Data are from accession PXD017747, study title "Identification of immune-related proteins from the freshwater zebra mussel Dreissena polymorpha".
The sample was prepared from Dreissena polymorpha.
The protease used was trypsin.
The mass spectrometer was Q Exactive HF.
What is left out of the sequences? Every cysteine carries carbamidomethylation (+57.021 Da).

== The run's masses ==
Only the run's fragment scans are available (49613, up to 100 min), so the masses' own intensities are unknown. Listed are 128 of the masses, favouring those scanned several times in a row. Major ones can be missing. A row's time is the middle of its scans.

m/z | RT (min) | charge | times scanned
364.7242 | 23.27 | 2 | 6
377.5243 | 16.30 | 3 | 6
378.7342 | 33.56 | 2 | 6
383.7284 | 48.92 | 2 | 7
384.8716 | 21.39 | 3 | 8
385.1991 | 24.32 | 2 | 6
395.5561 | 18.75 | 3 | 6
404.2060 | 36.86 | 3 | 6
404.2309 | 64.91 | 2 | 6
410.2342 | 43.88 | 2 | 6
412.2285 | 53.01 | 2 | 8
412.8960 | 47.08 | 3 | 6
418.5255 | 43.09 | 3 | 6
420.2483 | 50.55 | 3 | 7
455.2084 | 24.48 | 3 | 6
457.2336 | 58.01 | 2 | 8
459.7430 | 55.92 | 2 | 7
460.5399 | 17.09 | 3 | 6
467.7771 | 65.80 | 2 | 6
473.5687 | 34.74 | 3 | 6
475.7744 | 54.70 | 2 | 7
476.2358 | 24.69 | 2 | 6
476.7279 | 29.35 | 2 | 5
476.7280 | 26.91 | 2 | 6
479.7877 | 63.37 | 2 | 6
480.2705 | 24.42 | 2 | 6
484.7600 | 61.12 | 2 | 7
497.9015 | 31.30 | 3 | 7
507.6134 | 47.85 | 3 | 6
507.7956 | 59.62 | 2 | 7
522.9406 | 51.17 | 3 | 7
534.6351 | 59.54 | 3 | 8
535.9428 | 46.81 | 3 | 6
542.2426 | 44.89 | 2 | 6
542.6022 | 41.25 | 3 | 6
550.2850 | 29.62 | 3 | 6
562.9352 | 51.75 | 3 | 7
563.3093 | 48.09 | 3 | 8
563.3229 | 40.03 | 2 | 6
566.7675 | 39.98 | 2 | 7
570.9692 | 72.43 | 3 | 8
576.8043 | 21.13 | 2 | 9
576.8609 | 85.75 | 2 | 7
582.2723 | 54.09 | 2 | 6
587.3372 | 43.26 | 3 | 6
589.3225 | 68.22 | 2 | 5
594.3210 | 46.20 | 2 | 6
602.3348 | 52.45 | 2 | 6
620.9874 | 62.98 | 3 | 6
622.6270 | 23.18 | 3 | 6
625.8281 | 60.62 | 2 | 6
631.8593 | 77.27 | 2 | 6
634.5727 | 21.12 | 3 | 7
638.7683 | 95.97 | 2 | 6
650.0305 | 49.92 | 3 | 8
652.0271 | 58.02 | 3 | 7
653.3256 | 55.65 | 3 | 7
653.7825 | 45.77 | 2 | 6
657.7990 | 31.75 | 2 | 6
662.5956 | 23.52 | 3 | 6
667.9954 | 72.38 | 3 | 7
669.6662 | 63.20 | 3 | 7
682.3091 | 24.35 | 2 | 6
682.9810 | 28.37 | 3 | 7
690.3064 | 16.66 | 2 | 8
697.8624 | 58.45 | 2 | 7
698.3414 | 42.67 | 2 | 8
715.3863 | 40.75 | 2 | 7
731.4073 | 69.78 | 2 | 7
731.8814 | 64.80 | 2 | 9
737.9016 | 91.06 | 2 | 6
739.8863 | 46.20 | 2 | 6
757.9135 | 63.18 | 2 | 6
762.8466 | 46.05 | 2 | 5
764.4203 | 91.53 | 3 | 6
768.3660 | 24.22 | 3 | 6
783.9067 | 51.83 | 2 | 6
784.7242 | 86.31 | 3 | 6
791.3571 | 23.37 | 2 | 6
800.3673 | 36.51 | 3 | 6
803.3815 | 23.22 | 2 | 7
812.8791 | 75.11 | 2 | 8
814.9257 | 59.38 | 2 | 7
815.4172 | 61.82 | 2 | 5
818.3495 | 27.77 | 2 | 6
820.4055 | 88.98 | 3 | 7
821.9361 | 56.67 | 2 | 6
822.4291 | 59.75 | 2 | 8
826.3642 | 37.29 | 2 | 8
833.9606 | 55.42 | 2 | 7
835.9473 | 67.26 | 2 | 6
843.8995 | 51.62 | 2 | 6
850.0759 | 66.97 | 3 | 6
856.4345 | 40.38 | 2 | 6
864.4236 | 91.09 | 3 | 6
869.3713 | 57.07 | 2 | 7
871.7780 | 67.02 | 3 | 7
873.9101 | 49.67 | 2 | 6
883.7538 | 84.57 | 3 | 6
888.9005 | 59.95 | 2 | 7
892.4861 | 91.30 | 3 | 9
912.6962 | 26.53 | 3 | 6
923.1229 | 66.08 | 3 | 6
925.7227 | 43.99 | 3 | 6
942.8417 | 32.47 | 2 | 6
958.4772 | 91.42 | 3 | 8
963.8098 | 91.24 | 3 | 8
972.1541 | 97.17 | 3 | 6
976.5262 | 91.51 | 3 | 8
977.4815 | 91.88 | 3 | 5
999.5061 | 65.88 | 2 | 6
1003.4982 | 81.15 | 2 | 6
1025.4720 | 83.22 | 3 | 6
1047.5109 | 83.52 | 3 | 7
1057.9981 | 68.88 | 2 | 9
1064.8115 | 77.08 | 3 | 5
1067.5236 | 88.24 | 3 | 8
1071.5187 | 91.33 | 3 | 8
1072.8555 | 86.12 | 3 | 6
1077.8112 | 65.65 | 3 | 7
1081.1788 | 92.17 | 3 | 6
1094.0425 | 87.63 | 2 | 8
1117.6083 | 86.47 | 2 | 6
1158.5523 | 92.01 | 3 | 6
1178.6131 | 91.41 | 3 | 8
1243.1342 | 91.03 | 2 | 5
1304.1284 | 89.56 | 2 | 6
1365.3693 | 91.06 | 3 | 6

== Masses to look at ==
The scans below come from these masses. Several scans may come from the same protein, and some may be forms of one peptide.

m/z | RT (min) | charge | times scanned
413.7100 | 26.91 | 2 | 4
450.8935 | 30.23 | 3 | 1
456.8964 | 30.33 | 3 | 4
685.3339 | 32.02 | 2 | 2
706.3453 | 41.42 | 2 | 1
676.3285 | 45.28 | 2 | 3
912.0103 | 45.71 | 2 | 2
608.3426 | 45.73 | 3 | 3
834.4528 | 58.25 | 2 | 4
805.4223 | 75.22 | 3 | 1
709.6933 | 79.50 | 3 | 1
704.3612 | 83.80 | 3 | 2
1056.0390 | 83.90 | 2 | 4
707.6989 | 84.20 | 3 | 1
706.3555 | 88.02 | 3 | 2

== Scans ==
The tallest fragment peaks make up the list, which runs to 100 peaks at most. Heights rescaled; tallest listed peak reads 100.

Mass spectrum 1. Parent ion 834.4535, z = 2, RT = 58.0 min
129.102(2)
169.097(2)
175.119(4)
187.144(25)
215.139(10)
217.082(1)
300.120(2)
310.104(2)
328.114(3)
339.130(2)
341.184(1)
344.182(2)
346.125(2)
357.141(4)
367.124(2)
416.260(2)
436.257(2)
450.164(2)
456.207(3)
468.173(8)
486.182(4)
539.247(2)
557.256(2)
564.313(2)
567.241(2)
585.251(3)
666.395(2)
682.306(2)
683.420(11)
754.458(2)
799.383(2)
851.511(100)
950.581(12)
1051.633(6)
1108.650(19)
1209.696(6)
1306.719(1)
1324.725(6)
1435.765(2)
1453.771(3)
Ion assignments: y1 +R 175.119, y3 +QI 416.260, y6 +PAV 683.420, y7 +A 754.458, y8 +P 851.511, y9 +V 950.581, y10 +T 1051.633, y11 +G 1108.650, y12 +T 1209.696, y13 +N(+0.98) 1324.725, y14 +E 1453.771, b2 +TI 215.139, b3 +E 344.182, y6-NH3 666.395, y13-H2O 1306.719, y14-H2O 1435.765, b8-H2O 799.383, a2 187.144, int. PA 169.097, int. N(+0.98)T 217.082, int. EN(+0.98)T-H2O 328.114, int. EN(+0.98)T 346.125, int. PAPAV 436.257, int. PAPAVQ 564.313
Candidate: TIEN(+0.98)TGTVPAPAVQIR (99%)

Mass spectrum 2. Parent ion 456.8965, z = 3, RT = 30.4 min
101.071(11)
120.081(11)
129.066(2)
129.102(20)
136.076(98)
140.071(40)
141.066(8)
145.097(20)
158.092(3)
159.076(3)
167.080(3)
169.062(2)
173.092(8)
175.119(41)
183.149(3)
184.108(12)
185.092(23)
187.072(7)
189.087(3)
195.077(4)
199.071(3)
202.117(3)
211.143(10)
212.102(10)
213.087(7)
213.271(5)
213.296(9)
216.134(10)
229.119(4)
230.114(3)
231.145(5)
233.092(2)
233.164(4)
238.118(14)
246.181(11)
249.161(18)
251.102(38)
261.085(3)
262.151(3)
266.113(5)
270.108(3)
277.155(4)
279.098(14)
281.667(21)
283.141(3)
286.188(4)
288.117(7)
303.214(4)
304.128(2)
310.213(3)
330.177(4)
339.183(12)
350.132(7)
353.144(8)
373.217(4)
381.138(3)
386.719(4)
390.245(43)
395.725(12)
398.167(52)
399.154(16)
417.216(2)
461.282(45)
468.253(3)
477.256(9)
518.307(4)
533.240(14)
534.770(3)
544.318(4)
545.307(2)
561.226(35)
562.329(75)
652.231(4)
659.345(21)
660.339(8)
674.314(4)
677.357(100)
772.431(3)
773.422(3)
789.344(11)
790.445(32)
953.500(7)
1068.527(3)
Ion assignments: y1 +R 175.119, y2 +K 303.214, y3 +S 390.245, y4 +A 461.282, y4++ 231.145, y5 +T 562.329, y5++ 281.667, y6 +D 677.357, y6++ 339.183, y7 +L 790.445, y7++ 395.725, y8 +Y 953.500, y8++ 477.256, y9 +D 1068.527, y9++ 534.770, b2 +QT 230.114, y1-NH3 158.092, y2-NH3 286.188, y3-NH3 373.217, y5-H2O 544.318, y5-NH3 545.307, y6-H2O 659.345, y6-H2O++ 330.177, y7-H2O 772.431, y7-NH3 773.422, y7-H2O++ 386.719, y8-H2O++ 468.253, b2-H2O 212.102, b2-NH3 213.087, b3-H2O 283.141, b4-H2O 398.167, b4-NH3 399.154, b5-H2O 561.226, b6-H2O 674.314, b7-H2O 789.344, a1 101.071, a2 202.117, int. AS-H2O 141.066, int. TA-CO 145.097, int. AS 159.076, int. TA 173.092, int. AD 187.072, int. SK 216.134, int. LD 229.119, int. YL-CO 249.161, int. DY-CO 251.102, int. TAD-H2O 270.108, int. YL 277.155, int. DY 279.098, int. TAD 288.117, int. ADY 350.132, immonium Y 136.076
Candidate: QTADYLDTASKR (99%)

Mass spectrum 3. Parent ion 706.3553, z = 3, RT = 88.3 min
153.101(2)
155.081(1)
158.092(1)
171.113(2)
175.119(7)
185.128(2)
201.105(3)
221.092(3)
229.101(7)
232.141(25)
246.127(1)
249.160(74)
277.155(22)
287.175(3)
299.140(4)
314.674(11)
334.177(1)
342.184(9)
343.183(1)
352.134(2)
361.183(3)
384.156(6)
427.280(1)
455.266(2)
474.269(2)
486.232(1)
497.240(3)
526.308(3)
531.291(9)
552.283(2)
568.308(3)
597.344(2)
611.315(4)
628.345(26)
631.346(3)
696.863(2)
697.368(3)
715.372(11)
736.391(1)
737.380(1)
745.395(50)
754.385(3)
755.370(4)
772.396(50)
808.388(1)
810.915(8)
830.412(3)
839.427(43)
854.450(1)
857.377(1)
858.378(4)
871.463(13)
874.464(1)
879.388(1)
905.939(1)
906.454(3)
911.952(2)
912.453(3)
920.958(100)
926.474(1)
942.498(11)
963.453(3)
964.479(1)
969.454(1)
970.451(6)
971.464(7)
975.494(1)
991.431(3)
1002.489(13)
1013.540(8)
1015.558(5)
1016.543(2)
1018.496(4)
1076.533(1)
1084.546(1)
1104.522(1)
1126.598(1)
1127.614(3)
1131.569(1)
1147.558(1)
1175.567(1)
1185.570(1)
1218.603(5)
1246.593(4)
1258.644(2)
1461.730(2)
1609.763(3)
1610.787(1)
Ion assignments: nothing assigned
Candidate: no reliable match

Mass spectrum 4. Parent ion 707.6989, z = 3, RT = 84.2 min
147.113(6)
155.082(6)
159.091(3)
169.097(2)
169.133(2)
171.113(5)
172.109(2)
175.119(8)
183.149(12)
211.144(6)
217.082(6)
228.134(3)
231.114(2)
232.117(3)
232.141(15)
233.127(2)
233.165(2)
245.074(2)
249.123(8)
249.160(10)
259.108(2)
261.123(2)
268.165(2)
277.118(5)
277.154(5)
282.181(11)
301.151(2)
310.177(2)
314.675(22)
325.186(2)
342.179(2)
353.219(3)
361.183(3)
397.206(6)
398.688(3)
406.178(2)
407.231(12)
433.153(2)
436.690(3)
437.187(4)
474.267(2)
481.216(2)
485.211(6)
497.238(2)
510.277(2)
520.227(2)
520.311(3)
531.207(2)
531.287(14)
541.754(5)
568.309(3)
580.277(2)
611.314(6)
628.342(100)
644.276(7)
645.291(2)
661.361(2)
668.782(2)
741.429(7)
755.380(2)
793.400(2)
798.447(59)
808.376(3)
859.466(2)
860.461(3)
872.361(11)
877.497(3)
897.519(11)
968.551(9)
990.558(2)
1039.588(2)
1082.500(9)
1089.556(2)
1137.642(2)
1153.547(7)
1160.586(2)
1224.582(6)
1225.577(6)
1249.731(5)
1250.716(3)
Ion assignments: nothing assigned
Candidate: none found

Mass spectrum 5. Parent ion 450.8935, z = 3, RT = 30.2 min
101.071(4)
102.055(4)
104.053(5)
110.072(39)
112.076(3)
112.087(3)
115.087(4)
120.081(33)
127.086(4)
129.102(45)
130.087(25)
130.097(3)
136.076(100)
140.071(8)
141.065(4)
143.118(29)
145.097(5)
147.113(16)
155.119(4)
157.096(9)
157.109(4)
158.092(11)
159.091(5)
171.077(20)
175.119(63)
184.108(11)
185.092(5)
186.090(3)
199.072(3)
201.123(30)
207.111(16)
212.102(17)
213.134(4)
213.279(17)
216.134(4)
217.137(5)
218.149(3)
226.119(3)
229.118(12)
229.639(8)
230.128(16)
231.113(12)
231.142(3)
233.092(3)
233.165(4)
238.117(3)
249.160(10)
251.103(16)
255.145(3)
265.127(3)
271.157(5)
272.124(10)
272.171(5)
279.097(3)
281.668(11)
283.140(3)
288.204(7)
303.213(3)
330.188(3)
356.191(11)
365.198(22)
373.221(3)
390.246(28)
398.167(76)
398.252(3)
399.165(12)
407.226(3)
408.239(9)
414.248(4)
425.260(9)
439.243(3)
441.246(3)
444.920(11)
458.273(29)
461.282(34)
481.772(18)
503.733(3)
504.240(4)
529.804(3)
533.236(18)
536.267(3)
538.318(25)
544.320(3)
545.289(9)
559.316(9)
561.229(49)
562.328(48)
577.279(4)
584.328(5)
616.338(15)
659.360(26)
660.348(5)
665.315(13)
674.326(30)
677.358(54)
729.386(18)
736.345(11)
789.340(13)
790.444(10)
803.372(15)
Against scan 2, the neutral mass is about 18.01 Da lighter. Shared peaks include that scan's y2, y3, y4, y4++, y5, y5++, y6 and y7. Moved by the same mass: scan 2's b2 to 212.102.
Ion assignments: y1 +R 175.119, y2 +K 303.213, y3 +S 390.246, y4 +A 461.282, y4++ 231.142, y5 +T 562.328, y5++ 281.668, y6 +D 677.358, y7 +L 790.444, b2 +QT(-18.01) 212.102, b3 +A 283.140, b4 +D 398.167, b5 +Y 561.229, b7 +LD 789.340, y1-H2O 157.109, y1-NH3 158.092, y3-NH3 373.221, y5-H2O 544.320, b3-H2O 265.127, a1 101.071, a2 184.108, a3 255.145, a5 533.236, int. LD-CO 201.123, int. SK 216.134, int. LD 229.118, int. DY-CO 251.103, int. DY 279.097, immonium R-NH3 112.087, immonium Y 136.076
Candidate: QT(-18.01)ADYLDTASKR (65%); or QTAD(-18.01)YLDTASKR (20%)

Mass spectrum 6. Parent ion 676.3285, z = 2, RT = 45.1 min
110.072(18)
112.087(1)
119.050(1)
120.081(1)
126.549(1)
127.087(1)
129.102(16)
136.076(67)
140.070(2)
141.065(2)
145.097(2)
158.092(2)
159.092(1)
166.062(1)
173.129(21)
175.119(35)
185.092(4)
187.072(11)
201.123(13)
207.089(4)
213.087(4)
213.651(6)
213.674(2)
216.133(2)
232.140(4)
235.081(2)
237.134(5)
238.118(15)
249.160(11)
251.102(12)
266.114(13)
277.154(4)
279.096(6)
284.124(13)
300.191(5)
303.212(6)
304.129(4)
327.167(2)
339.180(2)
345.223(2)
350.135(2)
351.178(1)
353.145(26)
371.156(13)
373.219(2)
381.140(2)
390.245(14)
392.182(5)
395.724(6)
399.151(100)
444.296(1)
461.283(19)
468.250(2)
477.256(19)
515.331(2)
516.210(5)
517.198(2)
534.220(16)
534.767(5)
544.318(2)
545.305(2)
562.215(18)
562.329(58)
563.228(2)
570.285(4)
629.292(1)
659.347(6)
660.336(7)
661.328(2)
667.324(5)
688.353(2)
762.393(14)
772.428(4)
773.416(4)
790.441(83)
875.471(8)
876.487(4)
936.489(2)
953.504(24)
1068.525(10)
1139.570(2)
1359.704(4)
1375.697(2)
Relative to scan 2, the neutral mass is about 17.03 Da lighter. The peaks in common include scan 2's y5, y6++, y7, y7++, y8, y8++, y9 and y9++. Shifted by that mass: scan 2's b2 to 213.087.
Ion assignments: y1 +R 175.119, y2 +K 303.212, y3 +S 390.245, y4 +A 461.283, y5 +T 562.329, y6++ +D 339.180, y7 +L 790.441, y7++ 395.724, y8 +Y 953.504, y8++ 477.256, y9 +D 1068.525, y9++ 534.767, y10 +A 1139.570, y10++ 570.285, b2 +(-17.03)-QT 213.087, b3 +A 284.124, b4 +D 399.151, b5 +Y 562.215, y1-NH3 158.092, y3-NH3 373.219, y5-H2O 544.318, y5-NH3 545.305, y6-H2O 659.347, y6-NH3 660.336, y7-H2O 772.428, y7-NH3 773.416, y8-H2O++ 468.250, b3-H2O 266.114, b4-H2O 381.140, a2 185.092, a4 371.156, a5 534.220, prec-H2O++ 667.324, int. AD 187.072, int. SK 216.133, int. YL-CO 249.160, int. DY-CO 251.102, int. YL 277.154, int. DY 279.096, int. ADY 350.135, int. DYL 392.182, immonium R-NH3 112.087, immonium Y 136.076
Candidate: (-17.03)-QTADYLDTASKR (99%)

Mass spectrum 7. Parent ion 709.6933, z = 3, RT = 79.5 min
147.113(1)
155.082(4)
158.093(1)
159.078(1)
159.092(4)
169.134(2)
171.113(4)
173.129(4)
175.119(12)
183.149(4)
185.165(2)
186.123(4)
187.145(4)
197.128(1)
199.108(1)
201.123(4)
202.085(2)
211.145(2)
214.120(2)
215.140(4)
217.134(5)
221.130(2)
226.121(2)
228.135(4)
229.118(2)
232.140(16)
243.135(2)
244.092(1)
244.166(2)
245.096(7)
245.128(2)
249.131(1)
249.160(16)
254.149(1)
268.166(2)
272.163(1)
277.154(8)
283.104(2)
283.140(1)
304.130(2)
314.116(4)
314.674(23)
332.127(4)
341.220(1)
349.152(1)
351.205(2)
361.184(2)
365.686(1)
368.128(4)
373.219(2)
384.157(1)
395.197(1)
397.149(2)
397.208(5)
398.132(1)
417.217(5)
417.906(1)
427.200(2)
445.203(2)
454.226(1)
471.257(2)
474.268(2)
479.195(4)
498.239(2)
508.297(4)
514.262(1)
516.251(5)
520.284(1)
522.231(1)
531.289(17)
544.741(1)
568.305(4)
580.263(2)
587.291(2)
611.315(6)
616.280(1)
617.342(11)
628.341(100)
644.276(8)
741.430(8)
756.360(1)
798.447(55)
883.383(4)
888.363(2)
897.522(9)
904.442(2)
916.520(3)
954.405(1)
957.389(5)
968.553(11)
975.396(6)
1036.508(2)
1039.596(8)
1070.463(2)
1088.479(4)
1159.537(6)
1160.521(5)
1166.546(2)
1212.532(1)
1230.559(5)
Ion assignments: y1 +R 175.119, y2 +G 232.140, y3 +E 361.184, y4 +L 474.268, y5 +G 531.289, y6 +P 628.341, y6++ 314.674, y7 +L 741.430, y8 +G 798.447, y9 +V 897.522, y10 +A 968.553, y11 +A 1039.596, b2 +LY 277.154, b5 +YGM(+15.99) 644.276, b7 +PM(+15.99) 888.363, b8 +S 975.396, b9 +L 1088.479, b11 +AA 1230.559, y1-NH3 158.093, y5-NH3 514.262, y6-NH3 611.315, b8-H2O 957.389, b9-H2O 1070.463, a2 249.160, a5 616.280, int. PG 155.082, int. AV 171.113, int. SL-CO 173.129, int. LP-CO 183.149, int. SL 201.123, int. LP 211.145, int. LE-CO 215.140, int. AVG 228.135, int. LE 243.135, int. M(+15.99)P 245.096, int. GLP 268.166, int. PM(+15.99)S-H2O 314.116, int. PM(+15.99)S 332.127, int. AVGL 341.220, int. YGM(+15.99) 368.128, int. YYG 384.157, int. PGLE 397.208, int. PM(+15.99)SLA 516.251, int. PM(+15.99)SLAA 587.291
Candidate: LYYGM(+15.99)PM(+15.99)SLAAVGLPGLEGR (99%)

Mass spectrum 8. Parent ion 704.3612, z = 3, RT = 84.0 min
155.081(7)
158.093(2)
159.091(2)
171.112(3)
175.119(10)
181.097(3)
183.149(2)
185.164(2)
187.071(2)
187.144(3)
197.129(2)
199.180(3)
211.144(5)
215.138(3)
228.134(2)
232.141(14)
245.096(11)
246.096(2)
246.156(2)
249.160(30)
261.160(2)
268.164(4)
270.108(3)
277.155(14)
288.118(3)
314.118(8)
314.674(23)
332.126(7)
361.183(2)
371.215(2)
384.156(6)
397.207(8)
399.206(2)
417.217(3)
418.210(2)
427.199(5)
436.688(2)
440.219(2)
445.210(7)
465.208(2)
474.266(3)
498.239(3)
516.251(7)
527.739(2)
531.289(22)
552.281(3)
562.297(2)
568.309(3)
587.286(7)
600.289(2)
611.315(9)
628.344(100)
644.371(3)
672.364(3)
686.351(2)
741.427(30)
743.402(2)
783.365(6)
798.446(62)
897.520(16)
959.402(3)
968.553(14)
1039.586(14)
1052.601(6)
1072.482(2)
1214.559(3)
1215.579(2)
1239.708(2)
Relative to scan 7, the neutral mass is about 16.00 Da lighter. The peaks in common include scan 7's y5, y6, y6++, y7, y8, y9, y10 and y11. Shifted by that mass: that scan's b8 to 959.402, b9 to 1072.482, b11 to 1214.559.
Ion assignments: y1 +R 175.119, y2 +G 232.141, y3 +E 361.183, y3++ 181.097, y4 +L 474.266, y5 +G 531.289, y6 +P 628.344, y6++ 314.674, y7 +L 741.427, y7++ 371.215, y8 +G 798.446, y9 +V 897.520, y10 +A 968.553, y11 +A 1039.586, y13 +SL 1239.708, b2 +LY 277.155, b3 +Y 440.219, b8 959.402, b9 +L 1072.482, b11 +AA 1214.559, y1-NH3 158.093, y6-NH3 611.315, a2 249.160, int. PG 155.081, int. AV 171.112, int. LP-CO 183.149, int. EG 187.071, int. LP 211.144, int. AVG 228.134, int. PM(+15.99) 245.096, int. GLP 268.164, int. PM(+15.99)S-H2O 314.118, int. PM(+15.99)S 332.126, int. YYG 384.156, int. PGLE 397.207, int. PM(+15.99)SL 445.210, int. PM(+15.99)SLA 516.251, int. PM(+15.99)SLAA 587.286
Candidate: LYYGMPM(+15.99)SLAAVGLPGLEGR (65%); or LYYGM(+15.99)PMSLAAVGLPGLEGR (35%)

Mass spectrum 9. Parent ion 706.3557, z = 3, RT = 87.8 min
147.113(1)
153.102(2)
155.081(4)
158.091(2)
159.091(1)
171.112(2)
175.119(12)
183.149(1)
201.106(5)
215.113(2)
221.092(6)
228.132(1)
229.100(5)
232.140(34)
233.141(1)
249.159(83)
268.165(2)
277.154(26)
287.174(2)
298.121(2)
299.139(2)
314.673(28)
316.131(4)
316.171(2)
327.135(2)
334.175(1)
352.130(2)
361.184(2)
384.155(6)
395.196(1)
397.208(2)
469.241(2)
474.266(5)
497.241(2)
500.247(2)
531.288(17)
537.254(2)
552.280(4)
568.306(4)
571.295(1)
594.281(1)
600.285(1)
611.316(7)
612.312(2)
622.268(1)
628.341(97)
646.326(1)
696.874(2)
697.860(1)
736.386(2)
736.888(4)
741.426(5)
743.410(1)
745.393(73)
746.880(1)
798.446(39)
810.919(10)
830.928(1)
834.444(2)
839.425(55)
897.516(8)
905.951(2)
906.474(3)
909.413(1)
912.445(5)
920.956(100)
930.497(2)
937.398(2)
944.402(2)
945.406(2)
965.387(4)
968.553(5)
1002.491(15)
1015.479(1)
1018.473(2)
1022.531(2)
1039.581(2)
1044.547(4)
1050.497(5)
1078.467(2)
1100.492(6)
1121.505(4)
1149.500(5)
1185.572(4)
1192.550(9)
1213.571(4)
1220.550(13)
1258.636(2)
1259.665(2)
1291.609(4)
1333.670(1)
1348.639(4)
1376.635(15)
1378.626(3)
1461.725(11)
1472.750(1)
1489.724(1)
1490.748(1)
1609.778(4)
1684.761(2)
Ion assignments: nothing assigned
Candidate: no reliable match

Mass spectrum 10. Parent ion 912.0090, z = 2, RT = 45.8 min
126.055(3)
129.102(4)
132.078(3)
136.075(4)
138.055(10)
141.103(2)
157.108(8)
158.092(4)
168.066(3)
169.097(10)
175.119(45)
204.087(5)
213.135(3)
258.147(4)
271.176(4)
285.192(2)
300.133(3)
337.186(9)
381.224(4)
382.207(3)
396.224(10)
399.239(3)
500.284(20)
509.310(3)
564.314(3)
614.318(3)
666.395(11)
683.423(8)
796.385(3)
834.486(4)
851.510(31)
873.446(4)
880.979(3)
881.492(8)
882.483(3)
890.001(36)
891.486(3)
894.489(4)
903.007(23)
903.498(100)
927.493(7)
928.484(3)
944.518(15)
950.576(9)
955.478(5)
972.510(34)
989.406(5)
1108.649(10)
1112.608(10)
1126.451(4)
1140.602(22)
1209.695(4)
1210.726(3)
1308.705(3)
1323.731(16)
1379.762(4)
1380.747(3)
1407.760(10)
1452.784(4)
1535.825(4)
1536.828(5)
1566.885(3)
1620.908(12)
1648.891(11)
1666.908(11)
Compared with scan 1, the neutral mass is about 155.11 Da heavier. Shared peaks include that scan's y1, y6, y8, y9, y11 and y12.
Ion assignments: y1 +R 175.119, y6 683.423, y8 +PA 851.510, y9 +V 950.576, y11 +GT 1108.649, y12 +T 1209.695, y13 +N 1323.731, y14 +E 1452.784, y16 +TI 1666.908, b4 500.284, b5 +N 614.318, b8 +TGT 873.446, b9 +V 972.510, b11 +PA 1140.602, b13 +PA 1308.705, b14 +V 1407.760, b15 +Q 1535.825, b16 +I 1648.891, y1-H2O 157.108, y1-NH3 158.092, y2-NH3 271.176, y3-NH3 399.239, y6-NH3 666.395, y8-NH3 834.486, b9-NH3 955.478, a9 944.518, a11 1112.608, a14 1379.762, a16 1620.908, prec-H2O++ 903.007, prec-NH3++ 903.498, int. PA-CO 141.103, int. PA 169.097, int. GTV 258.147, int. PAPA 337.186, int. PAVQ 396.224, int. PAVQI 509.310, int. PAPAVQ 564.314, b15 13C 1536.828
Candidate: RTIENTGTVPAPAVQIR (99%)

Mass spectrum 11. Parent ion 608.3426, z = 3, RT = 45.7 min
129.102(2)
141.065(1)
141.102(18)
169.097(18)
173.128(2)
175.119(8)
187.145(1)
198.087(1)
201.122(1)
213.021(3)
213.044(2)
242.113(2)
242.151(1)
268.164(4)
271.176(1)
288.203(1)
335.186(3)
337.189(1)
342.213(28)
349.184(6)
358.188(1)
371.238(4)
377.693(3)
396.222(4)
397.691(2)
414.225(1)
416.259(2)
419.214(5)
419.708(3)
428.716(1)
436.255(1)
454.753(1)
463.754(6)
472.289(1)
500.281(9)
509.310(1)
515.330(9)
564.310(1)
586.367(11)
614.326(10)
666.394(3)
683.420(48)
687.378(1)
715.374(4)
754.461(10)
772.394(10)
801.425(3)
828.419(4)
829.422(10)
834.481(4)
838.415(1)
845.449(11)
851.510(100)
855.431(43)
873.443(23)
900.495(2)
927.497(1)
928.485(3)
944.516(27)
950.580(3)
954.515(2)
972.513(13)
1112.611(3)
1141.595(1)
Same neutral mass as scan 10, in a different charge state and at about the same time. Shared peaks include that scan's b4, b5, b8, b9, y1, y6, y8 and y9.
Ion assignments: y1 +R 175.119, y2 +I 288.203, y3 +Q 416.259, y4 +V 515.330, y5 +A 586.367, y6 +P 683.420, y6++ 342.213, y7 +A 754.461, y8 +P 851.510, y9 +V 950.580, b3 +RTI 371.238, b4 +E 500.281, b5 +N 614.326, b6 +T 715.374, b6++ 358.188, b7 +G 772.394, b8 +T 873.443, b9 +V 972.513, y2-NH3 271.176, y6-NH3 666.394, y8-NH3 834.481, b6-H2O++ 349.184, b7-H2O++ 377.693, b8-H2O 855.431, b8-NH3++ 428.716, a4 472.289, a6 687.378, a8 845.449, a9 944.516, int. PA-CO 141.102, int. PA 169.097, int. TV-CO 173.128, int. TV 201.122, int. QI 242.151, int. VPA 268.164, int. PAPA 337.189, int. PAVQ 396.222, int. PAPAV 436.255, int. PAVQI 509.310, int. PAPAVQ 564.310
Candidate: RTIENTGTVPAPAVQIR (99%)

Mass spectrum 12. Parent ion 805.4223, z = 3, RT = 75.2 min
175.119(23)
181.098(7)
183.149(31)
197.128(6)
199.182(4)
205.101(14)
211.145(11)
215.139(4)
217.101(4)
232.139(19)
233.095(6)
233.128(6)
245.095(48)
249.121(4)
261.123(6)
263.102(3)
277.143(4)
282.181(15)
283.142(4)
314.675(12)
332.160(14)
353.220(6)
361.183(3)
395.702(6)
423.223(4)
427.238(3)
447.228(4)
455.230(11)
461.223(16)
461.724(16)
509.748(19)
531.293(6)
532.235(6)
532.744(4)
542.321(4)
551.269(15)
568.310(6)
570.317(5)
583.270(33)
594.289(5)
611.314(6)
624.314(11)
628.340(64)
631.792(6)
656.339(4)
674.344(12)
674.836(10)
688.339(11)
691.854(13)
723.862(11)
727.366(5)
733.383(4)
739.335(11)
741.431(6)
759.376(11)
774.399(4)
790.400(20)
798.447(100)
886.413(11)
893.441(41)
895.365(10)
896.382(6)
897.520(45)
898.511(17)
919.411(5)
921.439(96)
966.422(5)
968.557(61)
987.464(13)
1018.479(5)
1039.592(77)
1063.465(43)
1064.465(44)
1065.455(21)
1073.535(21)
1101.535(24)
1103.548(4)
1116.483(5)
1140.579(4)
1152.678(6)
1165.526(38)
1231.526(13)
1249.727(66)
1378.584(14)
Ion assignments: nothing assigned
Candidate: no peptide assigned

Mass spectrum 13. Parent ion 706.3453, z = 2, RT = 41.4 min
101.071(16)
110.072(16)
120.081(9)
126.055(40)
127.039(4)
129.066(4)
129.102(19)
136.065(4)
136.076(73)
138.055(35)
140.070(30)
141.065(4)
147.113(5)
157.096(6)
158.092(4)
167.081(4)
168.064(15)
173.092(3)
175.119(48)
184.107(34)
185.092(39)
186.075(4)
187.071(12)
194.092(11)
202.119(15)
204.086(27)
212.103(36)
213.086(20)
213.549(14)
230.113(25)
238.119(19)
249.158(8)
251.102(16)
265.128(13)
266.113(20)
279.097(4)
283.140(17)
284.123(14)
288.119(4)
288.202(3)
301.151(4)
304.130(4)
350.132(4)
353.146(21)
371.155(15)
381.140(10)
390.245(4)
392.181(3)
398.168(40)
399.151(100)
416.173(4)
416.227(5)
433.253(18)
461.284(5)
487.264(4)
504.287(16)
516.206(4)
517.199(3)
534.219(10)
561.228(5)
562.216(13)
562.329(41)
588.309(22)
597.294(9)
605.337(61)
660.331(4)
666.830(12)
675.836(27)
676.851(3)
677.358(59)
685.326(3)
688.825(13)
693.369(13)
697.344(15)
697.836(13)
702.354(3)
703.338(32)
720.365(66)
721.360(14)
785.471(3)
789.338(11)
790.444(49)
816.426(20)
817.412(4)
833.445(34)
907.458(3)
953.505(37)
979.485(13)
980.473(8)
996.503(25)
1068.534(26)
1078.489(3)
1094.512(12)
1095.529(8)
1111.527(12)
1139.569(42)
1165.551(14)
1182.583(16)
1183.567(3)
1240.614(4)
Against scan 2, this peptide measures about 43.01 Da heavier. Shared peaks include that scan's b2 and y1. Moved by the same mass: that scan's y3 to 433.253, y4 to 504.287, y5 to 605.337, y6 to 720.365, y7 to 833.445.
Ion assignments: y1 +R 175.119, y3 +SK(+43.01) 433.253, y4 +A 504.287, y5 +T 605.337, y6 +D 720.365, y7 +L 833.445, y8 +Y 996.503, y9 +D 1111.527, y10 +A 1182.583, b2 +QT 230.113, b3 +A 301.151, b4 +D 416.173, y1-NH3 158.092, y3-NH3 416.227, y4-NH3 487.264, y5-NH3 588.309, y6-H2O 702.354, y6-NH3 703.338, y7-NH3 816.426, y8-NH3 979.485, y9-NH3 1094.512, y10-NH3 1165.551, b2-H2O 212.103, b2-NH3 213.086, b3-H2O 283.140, b3-NH3 284.123, b4-H2O 398.168, b4-NH3 399.151, b5-H2O 561.228, b5-NH3 562.216, b7-H2O 789.338, a1 101.071, a2 202.119, prec-H2O++ 697.344, prec-NH3++ 697.836, int. TA 173.092, int. AD 187.071, int. DY-CO 251.102, int. DY 279.097, int. TAD 288.119, int. ADY 350.132, int. DYL 392.181, immonium Y 136.076
Candidate: QTADYLDTASK(+43.01)R (90%)

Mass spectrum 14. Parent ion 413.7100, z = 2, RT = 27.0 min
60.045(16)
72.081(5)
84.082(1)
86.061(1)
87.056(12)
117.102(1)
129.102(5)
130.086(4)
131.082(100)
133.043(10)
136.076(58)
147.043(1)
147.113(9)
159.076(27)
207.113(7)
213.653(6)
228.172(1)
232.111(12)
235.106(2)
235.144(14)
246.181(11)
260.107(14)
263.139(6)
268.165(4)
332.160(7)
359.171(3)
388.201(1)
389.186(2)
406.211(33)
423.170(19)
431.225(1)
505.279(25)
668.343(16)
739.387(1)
Ion assignments: y1 +K 147.113, y2 +V 246.181, y3 +C 406.211, y4 +V 505.279, y5 +Y 668.343, y6 +A 739.387, b2 +SA 159.076, y1-H2O 129.102, y1-NH3 130.086, y2-H2O 228.172, y3-H2O 388.201, y3-NH3 389.186, a1 60.045, a2 131.082, int. AY-CO 207.113, int. VC-CO 232.111, int. AY 235.106, int. YV-CO 235.144, int. VC 260.107, int. YV 263.139, int. YVC 423.170, immonium V 72.081, immonium K-NH3 84.082, immonium C(cam) 133.043, immonium Y 136.076
Candidate: SAYVCVK (99%)

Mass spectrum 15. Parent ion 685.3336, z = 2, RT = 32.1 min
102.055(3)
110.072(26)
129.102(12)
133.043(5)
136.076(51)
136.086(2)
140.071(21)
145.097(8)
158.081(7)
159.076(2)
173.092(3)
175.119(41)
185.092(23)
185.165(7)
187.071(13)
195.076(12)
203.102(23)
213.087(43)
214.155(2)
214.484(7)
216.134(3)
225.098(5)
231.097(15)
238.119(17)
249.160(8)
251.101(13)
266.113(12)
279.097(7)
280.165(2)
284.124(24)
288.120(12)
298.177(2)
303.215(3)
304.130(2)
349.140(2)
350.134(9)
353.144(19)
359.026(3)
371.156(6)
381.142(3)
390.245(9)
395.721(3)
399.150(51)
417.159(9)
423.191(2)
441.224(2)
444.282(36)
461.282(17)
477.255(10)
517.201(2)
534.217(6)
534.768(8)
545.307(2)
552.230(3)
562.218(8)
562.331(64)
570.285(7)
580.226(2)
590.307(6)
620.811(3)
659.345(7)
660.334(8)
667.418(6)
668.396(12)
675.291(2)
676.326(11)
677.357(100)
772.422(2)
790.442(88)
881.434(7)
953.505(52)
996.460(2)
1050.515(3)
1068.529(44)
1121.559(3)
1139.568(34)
Compared with scan 2, this peptide measures about 0.98 Da heavier. Shared peaks include scan 2's y5, y6, y7, y7++, y8, y8++, y9 and y9++. Shifted by that mass: that scan's b2 to 231.097.
Ion assignments: y1 +R 175.119, y2 +K 303.215, y3 +S 390.245, y4 +A 461.282, y5 +T 562.331, y6 +D 677.357, y7 +L 790.442, y7++ 395.721, y8 +Y 953.505, y8++ 477.255, y9 +D 1068.529, y9++ 534.768, y10 +A 1139.568, y10++ 570.285, y11++ +T 620.811, b2 +Q(+0.98)T 231.097, b4 +AD 417.159, b5 +Y 580.226, y5-NH3 545.307, y6-H2O 659.345, y6-NH3 660.334, y7-H2O 772.422, y9-H2O 1050.515, y10-H2O 1121.559, b2-H2O 213.087, b3-H2O 284.124, b4-H2O 399.150, b5-H2O 562.218, b6-H2O 675.291, a1 102.055, a2 203.102, a5 552.230, prec-H2O++ 676.326, int. TA-CO 145.097, int. AS 159.076, int. TA 173.092, int. AD 187.071, int. SK 216.134, int. DY-CO 251.101, int. DY 279.097, int. TAD 288.120, int. ADY 350.134, immonium Y 136.076
Candidate: Q(+0.98)TADYLDTASKR (99%)

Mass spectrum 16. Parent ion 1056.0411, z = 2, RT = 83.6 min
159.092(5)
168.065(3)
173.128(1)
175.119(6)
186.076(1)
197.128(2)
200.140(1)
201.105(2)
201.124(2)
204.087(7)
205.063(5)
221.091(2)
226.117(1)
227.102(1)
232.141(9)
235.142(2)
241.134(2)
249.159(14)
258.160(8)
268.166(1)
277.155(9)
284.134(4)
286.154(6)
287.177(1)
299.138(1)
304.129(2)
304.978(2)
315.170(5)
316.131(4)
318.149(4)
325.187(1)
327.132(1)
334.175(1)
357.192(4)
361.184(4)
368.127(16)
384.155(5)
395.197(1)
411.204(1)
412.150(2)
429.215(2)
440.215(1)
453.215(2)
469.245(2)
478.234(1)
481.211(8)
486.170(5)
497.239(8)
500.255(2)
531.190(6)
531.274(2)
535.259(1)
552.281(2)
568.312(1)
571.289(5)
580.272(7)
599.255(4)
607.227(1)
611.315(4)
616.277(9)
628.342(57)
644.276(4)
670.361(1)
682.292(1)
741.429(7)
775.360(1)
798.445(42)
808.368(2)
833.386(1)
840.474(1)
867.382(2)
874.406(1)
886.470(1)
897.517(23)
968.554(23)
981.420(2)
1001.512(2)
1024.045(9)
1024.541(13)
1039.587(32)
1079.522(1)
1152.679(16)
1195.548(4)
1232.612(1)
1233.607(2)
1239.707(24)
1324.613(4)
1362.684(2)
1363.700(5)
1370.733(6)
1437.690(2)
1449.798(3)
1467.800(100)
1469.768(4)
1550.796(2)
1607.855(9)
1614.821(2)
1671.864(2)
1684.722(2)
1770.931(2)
Relative to scan 7, this peptide measures about 15.99 Da lighter. The peaks in common include scan 7's y2, y3, y6, y7, y8, y9, y10 and y11.
Ion assignments: y1 +R 175.119, y2 +G 232.141, y3 +E 361.184, y6 +PGL 628.342, y7 +L 741.429, y8 +G 798.445, y9 +V 897.517, y10 +A 968.554, y11 +A 1039.587, y12 +L 1152.679, y13 +S 1239.707, y15 +PM 1467.800, y16 +M(+15.99) 1614.821, y17 +G 1671.864, b2 +LY 277.155, b3 +Y 440.215, b4 +G 497.239, b5 +M(+15.99) 644.276, y6-NH3 611.315, y15-H2O 1449.798, y17-CH4SO 1607.855, y18-CH4SO 1770.931, b7-CH4SO 808.368, b10-CH4SO 1079.522, a2 249.159, a4 469.245, a5 616.277, prec-CH4SO++ 1024.045, int. SL-CO 173.128, int. SL 201.124, int. GM(+15.99) 205.063, int. YG 221.091, int. GLP 268.166, int. YY-CO 299.138, int. PMS 316.131, int. GLPG 325.187, int. YY 327.132, int. YGM(+15.99) 368.127, int. YYG 384.155, int. PMSL 429.215, int. PMSLA 500.255, int. YYGM(+15.99) 531.190, int. PMSLAA 571.289, prec-CH4SO++ 13C 1024.541
Candidate: LYYGM(+15.99)PMSLAAVGLPGLEGR (99%)

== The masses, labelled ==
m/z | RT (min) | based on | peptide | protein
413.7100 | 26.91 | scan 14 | SAYVCVK | Uncharacterized protein (A0A9D4QKP6)
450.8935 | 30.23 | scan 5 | QT(-18.01)ADYLDTASKR (site uncertain) | Uncharacterized protein (A0A9D4QKP6)
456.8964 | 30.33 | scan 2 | QTADYLDTASKR | Uncharacterized protein (A0A9D4QKP6)
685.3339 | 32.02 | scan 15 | Q(+0.98)TADYLDTASKR | Uncharacterized protein (A0A9D4QKP6)
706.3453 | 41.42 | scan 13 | QTADYLDTASK(+43.01)R | Uncharacterized protein (A0A9D4QKP6)
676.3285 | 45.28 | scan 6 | (-17.03)-QTADYLDTASKR | Uncharacterized protein (A0A9D4QKP6)
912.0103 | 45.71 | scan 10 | RTIENTGTVPAPAVQIR | Uncharacterized protein (A0A9D4QKP6)
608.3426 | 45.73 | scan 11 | RTIENTGTVPAPAVQIR | Uncharacterized protein (A0A9D4QKP6)
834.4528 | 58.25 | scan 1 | TIEN(+0.98)TGTVPAPAVQIR | Uncharacterized protein (A0A9D4QKP6)
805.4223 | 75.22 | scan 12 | unassigned | -
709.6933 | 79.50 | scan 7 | LYYGM(+15.99)PM(+15.99)SLAAVGLPGLEGR | Uncharacterized protein (A0A9D4QKP6)
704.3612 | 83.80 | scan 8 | LYYGMPM(+15.99)SLAAVGLPGLEGR (site uncertain) | Uncharacterized protein (A0A9D4QKP6)
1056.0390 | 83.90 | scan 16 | LYYGM(+15.99)PMSLAAVGLPGLEGR | Uncharacterized protein (A0A9D4QKP6)
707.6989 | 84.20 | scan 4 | unassigned | -
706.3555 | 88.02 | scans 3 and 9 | unassigned | -

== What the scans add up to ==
- Scans 1, 2, 5, 6, 7, 8, 10, 11, 13, 14, 15 and 16: 5 peptides of Uncharacterized protein (DPMN_108189, A0A9D4QKP6). These scans cover residues 53-100 and 285-291 of its 1010 residues.